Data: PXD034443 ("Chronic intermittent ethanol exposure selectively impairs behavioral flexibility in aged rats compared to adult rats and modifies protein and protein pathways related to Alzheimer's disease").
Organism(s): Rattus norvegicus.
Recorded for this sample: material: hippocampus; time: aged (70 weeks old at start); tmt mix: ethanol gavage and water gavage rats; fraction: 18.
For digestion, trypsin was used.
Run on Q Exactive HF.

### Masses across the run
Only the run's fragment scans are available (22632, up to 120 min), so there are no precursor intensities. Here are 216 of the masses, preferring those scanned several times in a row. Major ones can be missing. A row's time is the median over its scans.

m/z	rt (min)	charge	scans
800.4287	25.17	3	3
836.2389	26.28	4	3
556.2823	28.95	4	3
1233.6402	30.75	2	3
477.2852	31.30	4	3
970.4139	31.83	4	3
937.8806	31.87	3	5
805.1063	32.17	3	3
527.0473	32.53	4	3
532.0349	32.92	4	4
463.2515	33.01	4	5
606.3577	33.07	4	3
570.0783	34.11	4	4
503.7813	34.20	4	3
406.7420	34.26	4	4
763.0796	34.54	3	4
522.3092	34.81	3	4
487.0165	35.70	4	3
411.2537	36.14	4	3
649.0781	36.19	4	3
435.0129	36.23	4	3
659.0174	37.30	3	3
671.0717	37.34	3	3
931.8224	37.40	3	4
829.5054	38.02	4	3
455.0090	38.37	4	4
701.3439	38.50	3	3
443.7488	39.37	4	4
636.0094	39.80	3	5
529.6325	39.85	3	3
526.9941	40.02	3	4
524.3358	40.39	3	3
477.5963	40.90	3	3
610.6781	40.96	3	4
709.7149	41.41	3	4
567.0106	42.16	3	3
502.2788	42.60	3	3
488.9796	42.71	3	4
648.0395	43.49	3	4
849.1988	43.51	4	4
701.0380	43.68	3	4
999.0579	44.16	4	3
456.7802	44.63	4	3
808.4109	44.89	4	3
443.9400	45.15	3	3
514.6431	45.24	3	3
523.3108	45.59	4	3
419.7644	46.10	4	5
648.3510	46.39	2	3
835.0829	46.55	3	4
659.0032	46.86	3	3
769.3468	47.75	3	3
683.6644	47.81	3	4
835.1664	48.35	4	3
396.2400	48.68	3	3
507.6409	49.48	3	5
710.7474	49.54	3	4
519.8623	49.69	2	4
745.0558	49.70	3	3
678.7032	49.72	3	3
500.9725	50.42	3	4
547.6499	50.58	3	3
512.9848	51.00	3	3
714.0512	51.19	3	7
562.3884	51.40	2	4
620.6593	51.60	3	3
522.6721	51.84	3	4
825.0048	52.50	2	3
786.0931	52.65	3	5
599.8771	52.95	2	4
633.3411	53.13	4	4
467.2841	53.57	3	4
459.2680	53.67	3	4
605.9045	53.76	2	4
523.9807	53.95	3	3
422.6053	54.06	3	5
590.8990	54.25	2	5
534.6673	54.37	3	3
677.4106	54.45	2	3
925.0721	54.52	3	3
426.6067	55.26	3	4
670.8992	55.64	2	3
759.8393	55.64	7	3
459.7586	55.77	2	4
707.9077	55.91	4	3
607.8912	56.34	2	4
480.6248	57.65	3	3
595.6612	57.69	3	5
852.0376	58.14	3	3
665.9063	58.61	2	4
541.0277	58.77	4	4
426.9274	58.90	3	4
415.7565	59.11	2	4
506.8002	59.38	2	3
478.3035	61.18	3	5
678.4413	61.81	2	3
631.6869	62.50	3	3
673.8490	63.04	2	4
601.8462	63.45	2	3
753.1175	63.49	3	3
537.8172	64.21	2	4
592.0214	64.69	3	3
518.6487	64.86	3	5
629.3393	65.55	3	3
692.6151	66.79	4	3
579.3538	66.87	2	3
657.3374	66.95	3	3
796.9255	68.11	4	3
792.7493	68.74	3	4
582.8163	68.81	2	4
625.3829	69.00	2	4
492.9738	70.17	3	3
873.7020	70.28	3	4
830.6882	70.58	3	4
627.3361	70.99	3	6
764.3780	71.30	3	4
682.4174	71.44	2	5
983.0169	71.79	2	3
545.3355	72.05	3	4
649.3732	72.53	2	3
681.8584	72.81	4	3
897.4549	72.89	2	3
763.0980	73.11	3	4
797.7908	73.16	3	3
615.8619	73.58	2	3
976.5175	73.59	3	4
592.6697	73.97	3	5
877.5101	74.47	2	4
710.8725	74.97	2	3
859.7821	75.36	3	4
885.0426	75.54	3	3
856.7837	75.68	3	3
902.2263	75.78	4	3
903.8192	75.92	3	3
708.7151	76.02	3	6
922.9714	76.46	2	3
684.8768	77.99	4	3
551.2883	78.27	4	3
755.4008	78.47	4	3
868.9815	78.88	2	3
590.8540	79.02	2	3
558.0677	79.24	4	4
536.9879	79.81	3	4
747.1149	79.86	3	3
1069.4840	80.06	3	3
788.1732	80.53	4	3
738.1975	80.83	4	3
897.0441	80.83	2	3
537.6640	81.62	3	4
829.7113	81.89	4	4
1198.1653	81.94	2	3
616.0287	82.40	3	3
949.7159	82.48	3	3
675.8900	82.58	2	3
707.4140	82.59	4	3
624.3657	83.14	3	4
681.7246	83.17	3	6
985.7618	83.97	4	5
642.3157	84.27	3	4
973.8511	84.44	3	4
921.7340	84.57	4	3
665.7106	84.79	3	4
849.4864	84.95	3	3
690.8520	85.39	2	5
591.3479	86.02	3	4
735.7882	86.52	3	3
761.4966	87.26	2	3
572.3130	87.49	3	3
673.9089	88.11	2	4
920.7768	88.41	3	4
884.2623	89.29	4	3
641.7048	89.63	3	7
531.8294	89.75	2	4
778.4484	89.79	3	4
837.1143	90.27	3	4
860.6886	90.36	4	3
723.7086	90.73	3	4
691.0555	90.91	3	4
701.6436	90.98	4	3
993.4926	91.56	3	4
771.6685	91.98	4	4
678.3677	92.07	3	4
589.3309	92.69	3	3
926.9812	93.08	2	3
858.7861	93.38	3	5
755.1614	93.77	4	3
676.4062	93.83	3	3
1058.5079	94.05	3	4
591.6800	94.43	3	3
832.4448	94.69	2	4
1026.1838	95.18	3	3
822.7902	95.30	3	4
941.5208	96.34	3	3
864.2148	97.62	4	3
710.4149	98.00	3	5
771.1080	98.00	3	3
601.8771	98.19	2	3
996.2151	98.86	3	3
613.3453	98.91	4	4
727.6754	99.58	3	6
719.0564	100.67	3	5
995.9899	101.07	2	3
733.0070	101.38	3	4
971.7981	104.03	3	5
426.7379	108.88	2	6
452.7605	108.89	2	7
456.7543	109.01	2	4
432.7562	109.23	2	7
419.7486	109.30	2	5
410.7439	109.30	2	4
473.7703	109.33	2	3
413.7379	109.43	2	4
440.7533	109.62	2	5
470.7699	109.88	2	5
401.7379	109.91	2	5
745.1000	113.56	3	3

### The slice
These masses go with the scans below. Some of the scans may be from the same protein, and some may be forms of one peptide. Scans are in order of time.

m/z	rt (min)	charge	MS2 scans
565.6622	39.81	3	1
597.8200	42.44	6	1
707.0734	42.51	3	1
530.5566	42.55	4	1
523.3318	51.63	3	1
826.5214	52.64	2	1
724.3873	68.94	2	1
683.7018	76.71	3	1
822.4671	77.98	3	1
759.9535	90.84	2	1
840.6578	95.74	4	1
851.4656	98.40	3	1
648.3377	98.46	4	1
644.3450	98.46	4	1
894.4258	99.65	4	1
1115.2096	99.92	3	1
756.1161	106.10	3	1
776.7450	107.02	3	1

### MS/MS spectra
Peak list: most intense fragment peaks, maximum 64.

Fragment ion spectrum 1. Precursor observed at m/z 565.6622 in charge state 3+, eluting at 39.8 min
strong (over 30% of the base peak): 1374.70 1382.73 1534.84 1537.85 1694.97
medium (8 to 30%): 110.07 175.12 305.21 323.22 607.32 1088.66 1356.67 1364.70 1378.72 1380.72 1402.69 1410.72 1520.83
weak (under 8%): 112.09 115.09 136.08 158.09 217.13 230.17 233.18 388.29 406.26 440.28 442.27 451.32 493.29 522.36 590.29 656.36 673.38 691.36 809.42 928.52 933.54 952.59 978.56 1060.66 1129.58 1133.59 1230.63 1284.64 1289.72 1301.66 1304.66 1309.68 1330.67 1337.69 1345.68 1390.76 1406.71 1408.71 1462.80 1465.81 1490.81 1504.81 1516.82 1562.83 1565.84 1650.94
Matched peaks:
y1	175.12
y5	607.32
y8	1289.72
b1	406.26
b2	493.29
b3	656.36
b4	1088.66
y1-NH3	158.09
y5-NH3	590.29
a4	1060.66
p	1694.97
imm(R-NH3)	112.09
imm(Y)	136.08
cleaved tag	305.21
Best hit: (tmtpro)-TSYK(tmtpro)PFSTR, probability 0.90
From: Phosphatidylinositol 3-kinase catalytic subunit type 3 (Pik3c3, O88763)

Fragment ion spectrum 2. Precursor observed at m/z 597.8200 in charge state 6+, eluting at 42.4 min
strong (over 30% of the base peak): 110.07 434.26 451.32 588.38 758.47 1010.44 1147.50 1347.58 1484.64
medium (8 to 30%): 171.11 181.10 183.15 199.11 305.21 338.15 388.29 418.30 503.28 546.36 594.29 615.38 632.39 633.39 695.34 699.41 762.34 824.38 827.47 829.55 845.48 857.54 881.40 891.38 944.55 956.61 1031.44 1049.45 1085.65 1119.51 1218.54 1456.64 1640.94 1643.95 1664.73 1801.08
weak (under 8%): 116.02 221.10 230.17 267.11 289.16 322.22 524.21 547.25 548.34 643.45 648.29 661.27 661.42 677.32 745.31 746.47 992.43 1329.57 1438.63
Matched peaks:
y1	451.32
y2	588.38
y4	845.48
y5	944.55
y10	1801.08
b1	434.26
b2	594.29
b3	695.34
b4	824.38
b5	881.40
b6	1010.44
b7	1147.50
b8	1218.54
b9	1347.58
b10	1484.64
y3-NH3	699.41
y4-H2O	827.47
b3-H2O	677.32
b6-H2O	992.43
b9-H2O	1329.57
b12-H2O	1664.73
a7	1119.51
a10	1456.64
internal-PT-CO	171.11
internal-PT-H2O	181.10
internal-PT	199.11
internal-EH	267.11
internal-EHA	338.15
internal-K(tmtpro)D	548.34
internal-PLK(tmtpro)	643.45
internal-LK(tmtpro)D	661.42
internal-K(tmtpro)DVV	746.47
internal-PLK(tmtpro)D	758.47
internal-PLK(tmtpro)DV	857.54
internal-PLK(tmtpro)DVV	956.61
imm(H)	110.07
cleaved tag	305.21
Best hit: (tmtpro)-EC(cam)TEGEHAEHPTVPLK(tmtpro)DVVEQHK(tmtpro), probability 0.99
From: Tripartite motif-containing protein 2 (Trim2, D3ZQG6)

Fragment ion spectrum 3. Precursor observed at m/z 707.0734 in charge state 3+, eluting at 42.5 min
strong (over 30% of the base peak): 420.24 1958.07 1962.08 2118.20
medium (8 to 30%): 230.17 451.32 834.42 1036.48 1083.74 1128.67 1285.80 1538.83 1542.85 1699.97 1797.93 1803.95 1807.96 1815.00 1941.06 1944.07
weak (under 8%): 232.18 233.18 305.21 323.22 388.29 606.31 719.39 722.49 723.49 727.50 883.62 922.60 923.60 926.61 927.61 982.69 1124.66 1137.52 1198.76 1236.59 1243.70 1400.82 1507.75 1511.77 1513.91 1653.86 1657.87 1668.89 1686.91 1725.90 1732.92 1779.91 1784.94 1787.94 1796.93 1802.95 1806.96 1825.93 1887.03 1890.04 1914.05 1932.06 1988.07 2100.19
Matched peaks:
y1	451.32
y2	883.62
y3	982.69
y4	1083.74
y5	1198.76
y6	1285.80
y7	1400.82
y8	1513.91
y10	1699.97
b1	420.24
b3	606.31
b4	719.39
b5	834.42
b7	1036.48
b8	1137.52
b9	1236.59
b10	1668.89
cleaved tag	305.21
Best hit: (tmtpro)-N(deam)GEIDSDTVK(tmtpro)K(tmtpro), probability 0.99
From: ATP-dependent 6-phosphofructokinase, platelet type (Pfkp, P47860)

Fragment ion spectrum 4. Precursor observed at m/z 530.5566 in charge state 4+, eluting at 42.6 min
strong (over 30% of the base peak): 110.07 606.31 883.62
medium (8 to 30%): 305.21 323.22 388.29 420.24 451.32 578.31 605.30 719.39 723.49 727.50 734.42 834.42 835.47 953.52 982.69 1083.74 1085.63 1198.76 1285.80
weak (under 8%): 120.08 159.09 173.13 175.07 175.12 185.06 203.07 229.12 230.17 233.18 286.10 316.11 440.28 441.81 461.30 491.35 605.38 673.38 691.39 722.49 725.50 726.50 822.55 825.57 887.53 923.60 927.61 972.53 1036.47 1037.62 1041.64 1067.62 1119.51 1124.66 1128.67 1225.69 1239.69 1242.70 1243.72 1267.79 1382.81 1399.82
The same neutral mass as scan 3, in a different charge state and at about the same time. Recurring here: that scan's b5, b7, y1, y2, y3, y4, y5 and y6.
Matched peaks:
y1	451.32
y2	883.62
y3	982.69
y4	1083.74
y5	1198.76
y6	1285.80
b1	420.24
b3	606.31
b4	719.39
b5	834.42
b7	1036.47
y6-H2O	1267.79
y7-H2O	1382.81
b8-H2O	1119.51
a3	578.31
a4	691.39
internal-DS-CO	175.07
internal-DS-H2O	185.06
internal-DS	203.07
internal-ID	229.12
cleaved tag	305.21
Best hit: (tmtpro)-N(deam)GEIDSDTVK(tmtpro)K(tmtpro), probability 0.99
From: ATP-dependent 6-phosphofructokinase, platelet type (Pfkp, P47860)

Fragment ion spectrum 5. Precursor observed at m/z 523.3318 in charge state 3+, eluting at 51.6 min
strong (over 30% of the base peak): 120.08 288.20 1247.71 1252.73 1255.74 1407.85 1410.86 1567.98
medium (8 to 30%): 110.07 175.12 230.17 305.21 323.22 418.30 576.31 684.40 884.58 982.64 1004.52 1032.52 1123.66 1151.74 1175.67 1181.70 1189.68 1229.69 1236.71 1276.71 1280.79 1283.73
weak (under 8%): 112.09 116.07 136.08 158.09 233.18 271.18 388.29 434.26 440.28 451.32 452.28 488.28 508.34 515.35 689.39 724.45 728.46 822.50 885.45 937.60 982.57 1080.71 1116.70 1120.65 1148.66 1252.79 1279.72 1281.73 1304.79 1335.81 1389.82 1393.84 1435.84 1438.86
Matched peaks:
y1	175.12
y2	288.20
y4	488.28
y6	684.40
y7	1116.70
b1	452.28
b2	884.58
b4	1080.71
b5	1151.74
b6	1280.79
y1-NH3	158.09
y2-NH3	271.18
a6	1252.79
p	1567.98
imm(R-NH3)	112.09
imm(F)	120.08
cleaved tag	305.21
Best hit: (tmtpro)-FK(tmtpro)PVAELR, probability 0.99
From: ATP-dependent 6-phosphofructokinase, platelet type (Pfkp, P47860)

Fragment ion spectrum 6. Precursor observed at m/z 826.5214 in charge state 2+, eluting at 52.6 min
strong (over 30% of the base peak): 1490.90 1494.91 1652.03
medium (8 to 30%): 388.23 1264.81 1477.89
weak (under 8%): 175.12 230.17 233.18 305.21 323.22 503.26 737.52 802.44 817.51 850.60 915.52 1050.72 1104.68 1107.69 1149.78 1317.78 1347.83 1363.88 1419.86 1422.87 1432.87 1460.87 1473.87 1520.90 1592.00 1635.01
Matched peaks:
y1	175.12
y3	388.23
y4	503.26
y7	802.44
y8	915.52
b1	737.52
b2	850.60
b4	1050.72
b5	1149.78
b6	1264.81
b7	1363.88
p-H2O 2+	817.51
p	1652.03
cleaved tag	305.21
Best hit: (tmtpro)-K(tmtpro)LSLVDVNR, probability 0.99
From: SPRY domain-containing protein 4 (Spryd4, Q4FZT8)

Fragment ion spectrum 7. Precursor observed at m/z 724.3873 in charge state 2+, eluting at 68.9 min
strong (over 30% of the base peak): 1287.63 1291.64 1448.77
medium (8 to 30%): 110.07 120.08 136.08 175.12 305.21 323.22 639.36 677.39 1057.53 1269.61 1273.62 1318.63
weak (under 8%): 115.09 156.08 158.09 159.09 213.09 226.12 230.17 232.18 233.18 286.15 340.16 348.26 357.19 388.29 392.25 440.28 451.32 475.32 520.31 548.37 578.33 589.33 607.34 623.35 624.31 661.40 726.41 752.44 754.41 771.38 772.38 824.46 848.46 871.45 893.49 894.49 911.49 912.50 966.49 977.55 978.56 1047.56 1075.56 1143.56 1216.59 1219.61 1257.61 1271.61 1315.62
Matched peaks:
y1	175.12
y5	624.31
y6	771.38
b1	392.25
b2	578.33
b3	677.39
b4	824.46
b5	911.49
y1-NH3	158.09
y2-NH3	286.15
y3-NH3	357.19
b5-H2O	893.49
imm(F)	120.08
imm(Y)	136.08
imm(W)	159.09
cleaved tag	305.21
Best hit: (tmtpro)-SWVFSYAQR, probability 0.99
From: SPRY domain-containing protein 4 (Spryd4, Q4FZT8)

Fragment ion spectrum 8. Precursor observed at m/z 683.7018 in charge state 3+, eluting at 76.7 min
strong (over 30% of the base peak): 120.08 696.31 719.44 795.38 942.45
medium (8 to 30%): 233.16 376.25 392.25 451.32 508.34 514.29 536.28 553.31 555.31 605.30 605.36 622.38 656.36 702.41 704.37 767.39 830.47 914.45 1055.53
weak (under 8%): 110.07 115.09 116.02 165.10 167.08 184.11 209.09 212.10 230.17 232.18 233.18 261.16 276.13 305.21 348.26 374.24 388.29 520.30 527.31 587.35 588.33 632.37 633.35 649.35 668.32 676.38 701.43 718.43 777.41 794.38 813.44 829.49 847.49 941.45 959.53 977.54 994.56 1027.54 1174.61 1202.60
Matched peaks:
y1	451.32
y2	508.34
y3	622.38
y4	719.44
y5	847.49
y6	994.56
b1	376.25
b2	536.28
b3	696.31
b4	795.38
b5	942.45
b6	1055.53
b7	1202.60
y3-NH3	605.36
y4-H2O	701.43
y4-NH3	702.41
y5-NH3	830.47
y6-NH3	977.54
a1	348.26
a3	668.32
a4	767.39
a5	914.45
a6	1027.54
a7	1174.61
internal-PN-CO	184.11
internal-PN	212.10
internal-FI-CO	233.16
internal-FI	261.16
internal-FQ	276.13
imm(F)	120.08
cleaved tag	305.21
Best hit: (tmtpro)-AC(cam)C(cam)VFIFQPNGK(tmtpro), probability 0.99
From: Tripartite motif-containing protein 2 (Trim2, D3ZQG6)

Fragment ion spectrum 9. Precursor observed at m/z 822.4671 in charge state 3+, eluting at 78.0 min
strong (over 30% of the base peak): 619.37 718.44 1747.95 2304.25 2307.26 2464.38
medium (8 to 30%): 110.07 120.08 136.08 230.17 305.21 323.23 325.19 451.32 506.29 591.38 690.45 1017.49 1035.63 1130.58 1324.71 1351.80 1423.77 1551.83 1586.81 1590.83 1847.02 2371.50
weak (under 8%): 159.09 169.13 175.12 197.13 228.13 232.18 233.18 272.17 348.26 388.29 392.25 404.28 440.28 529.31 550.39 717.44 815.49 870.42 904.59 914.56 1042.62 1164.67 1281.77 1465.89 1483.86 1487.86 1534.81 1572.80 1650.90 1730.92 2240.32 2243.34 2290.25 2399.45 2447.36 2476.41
Matched peaks:
y1	175.12
y2	272.17
y5	904.59
y6	1035.63
y7	1164.67
y8	1324.71
y9	1423.77
y10	1551.83
y11	1650.90
y12	1747.95
y13	1847.02
b1	392.25
b2	506.29
b3	619.37
b4	718.44
b5	815.49
b6	914.56
b7	1042.62
y10-NH3	1534.81
y12-NH3	1730.92
a3	591.38
a4	690.45
internal-VP-CO	169.13
internal-VP	197.13
internal-NL	228.13
internal-PVQ	325.19
cleaved tag	305.21
Best hit: (tmtpro)-SNLVPVQVC(cam)EMLSK(tmtpro)PR, probability 0.99
From: Platelet endothelial cell adhesion molecule (Pecam, A6HK52)

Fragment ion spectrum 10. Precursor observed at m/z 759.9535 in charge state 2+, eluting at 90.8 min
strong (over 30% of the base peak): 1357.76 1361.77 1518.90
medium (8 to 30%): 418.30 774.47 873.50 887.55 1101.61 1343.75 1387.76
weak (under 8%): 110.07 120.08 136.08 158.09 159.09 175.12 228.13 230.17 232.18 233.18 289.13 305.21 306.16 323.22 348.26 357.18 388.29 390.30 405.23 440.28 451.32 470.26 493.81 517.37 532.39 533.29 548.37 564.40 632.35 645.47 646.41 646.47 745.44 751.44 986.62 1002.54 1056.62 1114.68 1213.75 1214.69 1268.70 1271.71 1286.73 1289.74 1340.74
Matched peaks:
y1	175.12
y2	306.16
y3	405.23
y4	533.29
y5	632.35
y6	745.44
y7	873.50
y8	1002.54
y9	1101.61
b1	418.30
b2	517.37
b3	646.41
b4	774.47
b5	887.55
b6	986.62
b7	1114.68
b8	1213.75
y1-NH3	158.09
y2-NH3	289.13
a1	390.30
p-NH3 2+	751.44
p	1518.90
internal-VEQ	357.18
internal-VEQL	470.26
cleaved tag	305.21
Best hit: (tmtpro)-LVEQLVQVMR, probability 0.99
From: Peptide deformylase (Pdf, F1LVY9)

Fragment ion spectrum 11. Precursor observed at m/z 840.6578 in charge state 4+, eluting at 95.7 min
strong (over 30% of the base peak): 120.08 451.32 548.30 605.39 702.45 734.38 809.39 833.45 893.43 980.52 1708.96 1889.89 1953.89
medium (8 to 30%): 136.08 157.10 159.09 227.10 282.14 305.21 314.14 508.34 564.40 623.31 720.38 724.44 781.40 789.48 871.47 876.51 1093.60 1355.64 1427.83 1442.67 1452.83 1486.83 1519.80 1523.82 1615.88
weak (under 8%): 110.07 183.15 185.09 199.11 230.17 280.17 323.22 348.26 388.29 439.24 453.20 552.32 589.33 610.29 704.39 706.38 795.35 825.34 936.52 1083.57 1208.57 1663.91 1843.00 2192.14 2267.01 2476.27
Matched peaks:
y1	451.32
y2	564.40
y3	724.44
y4	871.47
y13	1953.89
y16	2267.01
b3	548.30
b4	734.38
b5	833.45
b6	980.52
b7	1093.60
y5-CH4SO	936.52
y13-CH4SO	1889.89
a4	706.38
internal-SP-CO	157.10
internal-SP	185.09
internal-PE-CO	199.11
internal-PE	227.10
internal-PES	314.14
internal-PPEE	453.20
imm(F)	120.08
imm(W)	159.09
cleaved tag	305.21
Best hit: (tmtpro)-GADWVFLPESPPEEGWEEEM(ox)C(cam)LK(tmtpro), probability 0.85
From: ATP-dependent 6-phosphofructokinase, platelet type (Pfkp, P47860)

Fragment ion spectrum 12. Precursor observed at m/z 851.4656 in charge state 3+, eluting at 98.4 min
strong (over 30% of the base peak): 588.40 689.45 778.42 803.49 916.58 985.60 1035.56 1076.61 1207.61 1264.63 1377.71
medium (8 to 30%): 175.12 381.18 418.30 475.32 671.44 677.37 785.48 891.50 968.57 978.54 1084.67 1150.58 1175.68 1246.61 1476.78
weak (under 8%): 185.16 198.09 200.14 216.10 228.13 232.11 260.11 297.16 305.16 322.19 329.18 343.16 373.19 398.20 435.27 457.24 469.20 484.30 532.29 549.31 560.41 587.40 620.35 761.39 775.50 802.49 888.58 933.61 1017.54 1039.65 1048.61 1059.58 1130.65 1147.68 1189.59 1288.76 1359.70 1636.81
Matched peaks:
y1	175.12
y2	322.19
y3	435.27
y4	549.31
y5	620.35
y6	677.37
y7	778.42
y8	891.50
y9	978.54
y10	1035.56
y11	1150.58
y12	1207.61
y13	1264.63
y14	1377.71
y15	1476.78
y16	1636.81
b1	418.30
b2	475.32
b3	588.40
b4	689.45
b5	803.49
b6	916.58
b7	1076.61
b8	1175.68
b9	1288.76
y2-NH3	305.16
y4-NH3	532.29
y7-NH3	761.39
y10-H2O	1017.54
y12-H2O	1189.59
y13-H2O	1246.61
y14-H2O	1359.70
b4-H2O	671.44
b5-H2O	785.48
b7-NH3	1059.58
a3	560.41
a5	775.50
a6	888.58
a7	1048.61
a8	1147.68
internal-TN-H2O	198.09
internal-NL-CO	200.14
internal-TN	216.10
internal-NL	228.13
internal-C(cam)V-CO	232.11
internal-C(cam)V	260.11
internal-ITN	329.18
internal-IGGD	343.16
internal-LC(cam)V	373.19
Best hit: (tmtpro)-LGITNLC(cam)VIGGDGSLTGANLFR, probability 0.99
From: ATP-dependent 6-phosphofructokinase, platelet type (Pfkp, P47860)

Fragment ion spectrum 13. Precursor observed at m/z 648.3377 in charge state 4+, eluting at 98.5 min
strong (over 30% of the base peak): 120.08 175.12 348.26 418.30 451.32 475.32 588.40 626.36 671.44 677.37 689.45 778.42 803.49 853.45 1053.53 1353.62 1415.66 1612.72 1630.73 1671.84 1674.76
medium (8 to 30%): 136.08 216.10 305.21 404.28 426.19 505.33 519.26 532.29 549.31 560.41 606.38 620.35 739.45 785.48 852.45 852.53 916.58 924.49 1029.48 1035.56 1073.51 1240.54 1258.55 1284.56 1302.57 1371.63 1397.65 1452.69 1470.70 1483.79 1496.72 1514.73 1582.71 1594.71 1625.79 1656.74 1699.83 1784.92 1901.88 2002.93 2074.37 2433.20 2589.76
Relative to scan 12, the neutral mass is about 37.95 Da heavier. Recurring here: scan 12's b5, b6, y1, y4, y5, y6, y7 and y10. Moved by the same mass: that scan's y13 to 1302.57, y14 to 1415.66, y15 to 1514.73, y16 to 1674.76.
Matched peaks:
y1	175.12
y4	549.31
y5	620.35
y6	677.37
y7	778.42
y10	1035.56
y13	1302.57
y14	1415.66
y15	1514.73
y16	1674.76
y18	1901.88
y19	2002.93
b1	418.30
b2	475.32
b3	588.40
b4	689.45
b5	803.49
b6	916.58
b14	1699.83
y4-NH3	532.29
y13-H2O	1284.56
y14-H2O	1397.65
y15-H2O	1496.72
y16-H2O	1656.74
b4-H2O	671.44
b5-H2O	785.48
a3	560.41
a14	1671.84
internal-TN	216.10
imm(F)	120.08
cleaved tag	305.21
Best hit: (tmtpro)-LGITNLC(cam)VIGGDGSLTGANLFR plus a calcium ion in place of two protons (+37.947 Da), site not determined, probability 0.90
From: ATP-dependent 6-phosphofructokinase, platelet type (Pfkp, P47860)

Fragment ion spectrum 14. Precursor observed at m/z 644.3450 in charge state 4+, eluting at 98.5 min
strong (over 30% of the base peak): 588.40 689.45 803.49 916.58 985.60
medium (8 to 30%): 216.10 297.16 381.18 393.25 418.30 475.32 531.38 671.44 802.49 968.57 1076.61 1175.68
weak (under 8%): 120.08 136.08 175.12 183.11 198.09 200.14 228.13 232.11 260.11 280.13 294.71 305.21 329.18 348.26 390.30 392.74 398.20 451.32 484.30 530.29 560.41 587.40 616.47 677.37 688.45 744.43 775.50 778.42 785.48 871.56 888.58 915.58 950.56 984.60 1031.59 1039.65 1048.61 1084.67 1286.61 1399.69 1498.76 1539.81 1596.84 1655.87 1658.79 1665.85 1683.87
Relative to scan 12, the neutral mass is about 21.98 Da heavier. Recurring here: scan 12's b4, b5, b6, b7, b8, y1, y6 and y7. Shifted by that mass: that scan's y13 to 1286.61, y14 to 1399.69, y15 to 1498.76, y16 to 1658.79.
Matched peaks:
y1	175.12
y6	677.37
y7	778.42
y13	1286.61
y14	1399.69
y15	1498.76
y16	1658.79
b1	418.30
b2	475.32
b3	588.40
b4	689.45
b5	803.49
b6	916.58
b7	1076.61
b8	1175.68
b12	1539.81
b13	1596.84
b14	1683.87
b4-H2O	671.44
b5-H2O	785.48
b14-H2O	1665.85
a1	390.30
a3	560.41
a5	775.50
a6	888.58
a7	1048.61
a14	1655.87
internal-TN-H2O	198.09
internal-NL-CO	200.14
internal-TN	216.10
internal-NL	228.13
internal-C(cam)V-CO	232.11
internal-C(cam)V	260.11
internal-ITN	329.18
imm(F)	120.08
cleaved tag	305.21
Best hit: (tmtpro)-LGITNLC(cam)VIGGDGSLTGANLFR plus a sodium ion in place of a proton (+21.982 Da), site not determined, probability 0.90
From: ATP-dependent 6-phosphofructokinase, platelet type (Pfkp, P47860)

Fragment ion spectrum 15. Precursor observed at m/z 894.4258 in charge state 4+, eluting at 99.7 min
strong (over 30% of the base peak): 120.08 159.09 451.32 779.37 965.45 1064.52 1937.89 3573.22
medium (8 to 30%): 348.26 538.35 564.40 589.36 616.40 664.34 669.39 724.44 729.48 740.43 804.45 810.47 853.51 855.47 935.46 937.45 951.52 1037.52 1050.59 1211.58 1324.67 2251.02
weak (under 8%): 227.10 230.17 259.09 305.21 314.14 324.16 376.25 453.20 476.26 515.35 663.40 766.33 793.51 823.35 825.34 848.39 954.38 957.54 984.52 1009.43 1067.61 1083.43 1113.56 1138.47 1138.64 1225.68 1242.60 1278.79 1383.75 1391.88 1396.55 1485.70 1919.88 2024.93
Relative to scan 11, this peptide measures about 215.07 Da heavier. The peaks in common include scan 11's y1, y2 and y3.
Matched peaks:
y1	451.32
y2	564.40
y3	724.44
y4	855.47
y5	984.52
y6	1113.56
y7	1242.60
y9	1485.70
y13	1937.89
y14	2024.93
y16	2251.02
b1	376.25
b4	664.34
b5	779.37
b6	965.45
b7	1064.52
b8	1211.58
b9	1324.67
y13-H2O	1919.88
a1	348.26
a6	937.45
internal-PE	227.10
internal-EE	259.09
internal-PES	314.14
internal-PPE	324.16
internal-PPEE	453.20
imm(F)	120.08
imm(W)	159.09
cleaved tag	305.21
Best hit: (tmtpro)-AC(cam)GADWVFLPESPPEEGWEEEMC(cam)LK(tmtpro), probability 0.99
From: ATP-dependent 6-phosphofructokinase, platelet type (Pfkp, P47860)

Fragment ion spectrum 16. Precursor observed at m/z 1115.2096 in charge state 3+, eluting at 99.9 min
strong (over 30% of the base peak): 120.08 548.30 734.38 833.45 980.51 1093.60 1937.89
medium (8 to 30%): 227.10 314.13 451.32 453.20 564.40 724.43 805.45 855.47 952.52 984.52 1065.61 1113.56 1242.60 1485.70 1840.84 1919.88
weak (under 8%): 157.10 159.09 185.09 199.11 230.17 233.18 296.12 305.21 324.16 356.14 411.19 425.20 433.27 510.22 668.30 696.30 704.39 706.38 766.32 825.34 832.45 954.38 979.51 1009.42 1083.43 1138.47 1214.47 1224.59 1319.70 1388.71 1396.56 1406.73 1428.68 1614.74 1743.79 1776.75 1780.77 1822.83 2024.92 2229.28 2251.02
Relative to scan 11, the neutral mass is about 16.00 Da lighter. Shared peaks include that scan's b3, b4, b5, b6, b7, y1, y2 and y3. Shifted by that mass: scan 11's y4 to 855.47, y13 to 1937.89, y16 to 2251.02.
Matched peaks:
y1	451.32
y2	564.40
y3	724.43
y4	855.47
y5	984.52
y6	1113.56
y7	1242.60
y8	1428.68
y9	1485.70
y10	1614.74
y11	1743.79
y12	1840.84
y13	1937.89
y14	2024.92
y16	2251.02
b2	433.27
b3	548.30
b4	734.38
b5	833.45
b6	980.51
b7	1093.60
b9	1319.70
b10	1406.73
y7-H2O	1224.59
y12-H2O	1822.83
y13-H2O	1919.88
b10-H2O	1388.71
a4	706.38
a5	805.45
a6	952.52
a7	1065.61
internal-SP-CO	157.10
internal-SP	185.09
internal-PE-CO	199.11
internal-PE	227.10
internal-PES-H2O	296.12
internal-PES	314.13
internal-PPE	324.16
internal-PEE	356.14
internal-PESP	411.19
internal-PPEE	453.20
internal-PPEEG	510.22
internal-PPEEGW	696.30
imm(F)	120.08
imm(W)	159.09
cleaved tag	305.21
Best hit: (tmtpro)-GADWVFLPESPPEEGWEEEMC(cam)LK(tmtpro), probability 0.99
From: ATP-dependent 6-phosphofructokinase, platelet type (Pfkp, P47860)

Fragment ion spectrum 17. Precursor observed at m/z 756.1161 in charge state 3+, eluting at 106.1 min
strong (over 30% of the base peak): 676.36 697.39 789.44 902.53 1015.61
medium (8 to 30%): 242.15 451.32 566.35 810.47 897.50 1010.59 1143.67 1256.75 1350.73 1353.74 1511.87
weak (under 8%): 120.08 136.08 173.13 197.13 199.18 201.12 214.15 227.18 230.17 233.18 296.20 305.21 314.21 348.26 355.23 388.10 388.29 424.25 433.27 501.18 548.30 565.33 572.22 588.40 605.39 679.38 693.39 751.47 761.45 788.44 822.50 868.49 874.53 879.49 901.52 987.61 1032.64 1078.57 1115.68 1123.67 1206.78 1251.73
Matched peaks:
y1	451.32
y2	566.35
y3	697.39
y4	810.47
y5	897.50
y6	1010.59
y7	1123.67
y8	1251.73
b1	433.27
b2	548.30
b3	676.36
b4	789.44
b5	902.53
b6	1015.61
b7	1143.67
b8	1256.75
y3-H2O	679.38
y5-H2O	879.49
a4	761.45
a5	874.53
a6	987.61
a7	1115.68
internal-IS-CO	173.13
internal-LI-CO	199.18
internal-IS	201.12
internal-QL-CO	214.15
internal-LI	227.18
internal-QL	242.15
internal-IIS-H2O	296.20
internal-IIS	314.21
internal-QLI	355.23
cleaved tag	305.21
Best hit: (tmtpro)-QDQLILQIISLMDK(tmtpro), probability 0.99
From: Phosphatidylinositol 3-kinase catalytic subunit type 3 (Pik3c3, O88763)

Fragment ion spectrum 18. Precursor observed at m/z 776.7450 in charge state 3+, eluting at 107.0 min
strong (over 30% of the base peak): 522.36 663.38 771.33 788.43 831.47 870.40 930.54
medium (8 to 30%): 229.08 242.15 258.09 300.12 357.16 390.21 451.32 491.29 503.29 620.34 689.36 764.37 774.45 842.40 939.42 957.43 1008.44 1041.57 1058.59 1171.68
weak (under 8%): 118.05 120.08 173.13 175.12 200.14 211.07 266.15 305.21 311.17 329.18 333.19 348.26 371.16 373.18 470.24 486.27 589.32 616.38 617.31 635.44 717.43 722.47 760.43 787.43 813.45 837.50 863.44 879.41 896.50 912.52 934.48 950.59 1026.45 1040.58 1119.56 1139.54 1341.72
Matched peaks:
y1	175.12
y3	333.19
y4	390.21
y5	503.29
y6	616.38
y7	717.43
y8	774.45
y9	831.47
y10	930.54
y11	1058.59
y12	1171.68
b1	491.29
b2	620.34
b3	771.33
b4	870.40
b5	957.43
y4-NH3	373.18
y5-NH3	486.27
y9-H2O	813.45
y10-H2O	912.52
y11-H2O	1040.58
y11-NH3	1041.57
b5-H2O	939.42
b6-H2O	1026.45
b7-H2O	1139.54
a4	842.40
internal-LQ	242.15
internal-GGTI	329.18
cleaved tag	305.21
Best hit: (tmtpro)-WEC(triox)VSSILQVGGTIIGSAR, probability 0.90
From: ATP-dependent 6-phosphofructokinase, platelet type (Pfkp, P47860)

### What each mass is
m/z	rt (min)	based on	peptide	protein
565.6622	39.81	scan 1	(tmtpro)-TSYK(tmtpro)PFSTR	Pik3c3
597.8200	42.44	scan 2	(tmtpro)-EC(cam)TEGEHAEHPTVPLK(tmtpro)DVVEQHK(tmtpro)	Trim2
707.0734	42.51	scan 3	(tmtpro)-N(deam)GEIDSDTVK(tmtpro)K(tmtpro)	Pfkp
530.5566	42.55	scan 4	(tmtpro)-N(deam)GEIDSDTVK(tmtpro)K(tmtpro)	Pfkp
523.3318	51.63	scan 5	(tmtpro)-FK(tmtpro)PVAELR	Pfkp
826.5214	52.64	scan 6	(tmtpro)-K(tmtpro)LSLVDVNR	Spryd4
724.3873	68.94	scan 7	(tmtpro)-SWVFSYAQR	Spryd4
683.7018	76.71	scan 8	(tmtpro)-AC(cam)C(cam)VFIFQPNGK(tmtpro)	Trim2
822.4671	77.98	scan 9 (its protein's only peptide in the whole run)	(tmtpro)-SNLVPVQVC(cam)EMLSK(tmtpro)PR	Pecam (rests on one peptide)
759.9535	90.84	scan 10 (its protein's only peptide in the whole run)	(tmtpro)-LVEQLVQVMR	Pdf (rests on one peptide)
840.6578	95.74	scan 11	(tmtpro)-GADWVFLPESPPEEGWEEEM(ox)C(cam)LK(tmtpro)	Pfkp
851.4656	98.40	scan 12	(tmtpro)-LGITNLC(cam)VIGGDGSLTGANLFR	Pfkp
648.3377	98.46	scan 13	(tmtpro)-LGITNLC(cam)VIGGDGSLTGANLFR and a calcium ion in place of two protons (+37.947 Da), position not fixed by the fragments	Pfkp
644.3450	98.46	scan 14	(tmtpro)-LGITNLC(cam)VIGGDGSLTGANLFR and a sodium ion in place of a proton (+21.982 Da), position not fixed by the fragments	Pfkp
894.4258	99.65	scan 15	(tmtpro)-AC(cam)GADWVFLPESPPEEGWEEEMC(cam)LK(tmtpro)	Pfkp
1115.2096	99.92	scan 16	(tmtpro)-GADWVFLPESPPEEGWEEEMC(cam)LK(tmtpro)	Pfkp
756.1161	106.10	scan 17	(tmtpro)-QDQLILQIISLMDK(tmtpro)	Pik3c3
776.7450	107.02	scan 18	(tmtpro)-WEC(triox)VSSILQVGGTIIGSAR	Pfkp

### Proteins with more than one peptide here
- Scans 1 and 17: 2 peptides of Phosphatidylinositol 3-kinase catalytic subunit type 3 (Pik3c3, O88763). These scans cover residues 76-84 and 643-656 of its 887 residues.
- Scans 2 and 8: 2 peptides of Tripartite motif-containing protein 2 (Trim2, D3ZQG6). These scans cover residues 140-162 and 596-607 of its 744 residues.
- Scans 3, 4, 5, 11, 12, 13, 14, 15, 16 and 18: 6 peptides of ATP-dependent 6-phosphofructokinase, platelet type (Pfkp, P47860). These scans cover residues 79-97, 117-138, 151-161, 231-255 and 729-736 of its 788 residues.
- Scans 6 and 7: 2 peptides of SPRY domain-containing protein 4 (Spryd4, Q4FZT8). These scans cover residues 121-129 and 161-169 of its 207 residues.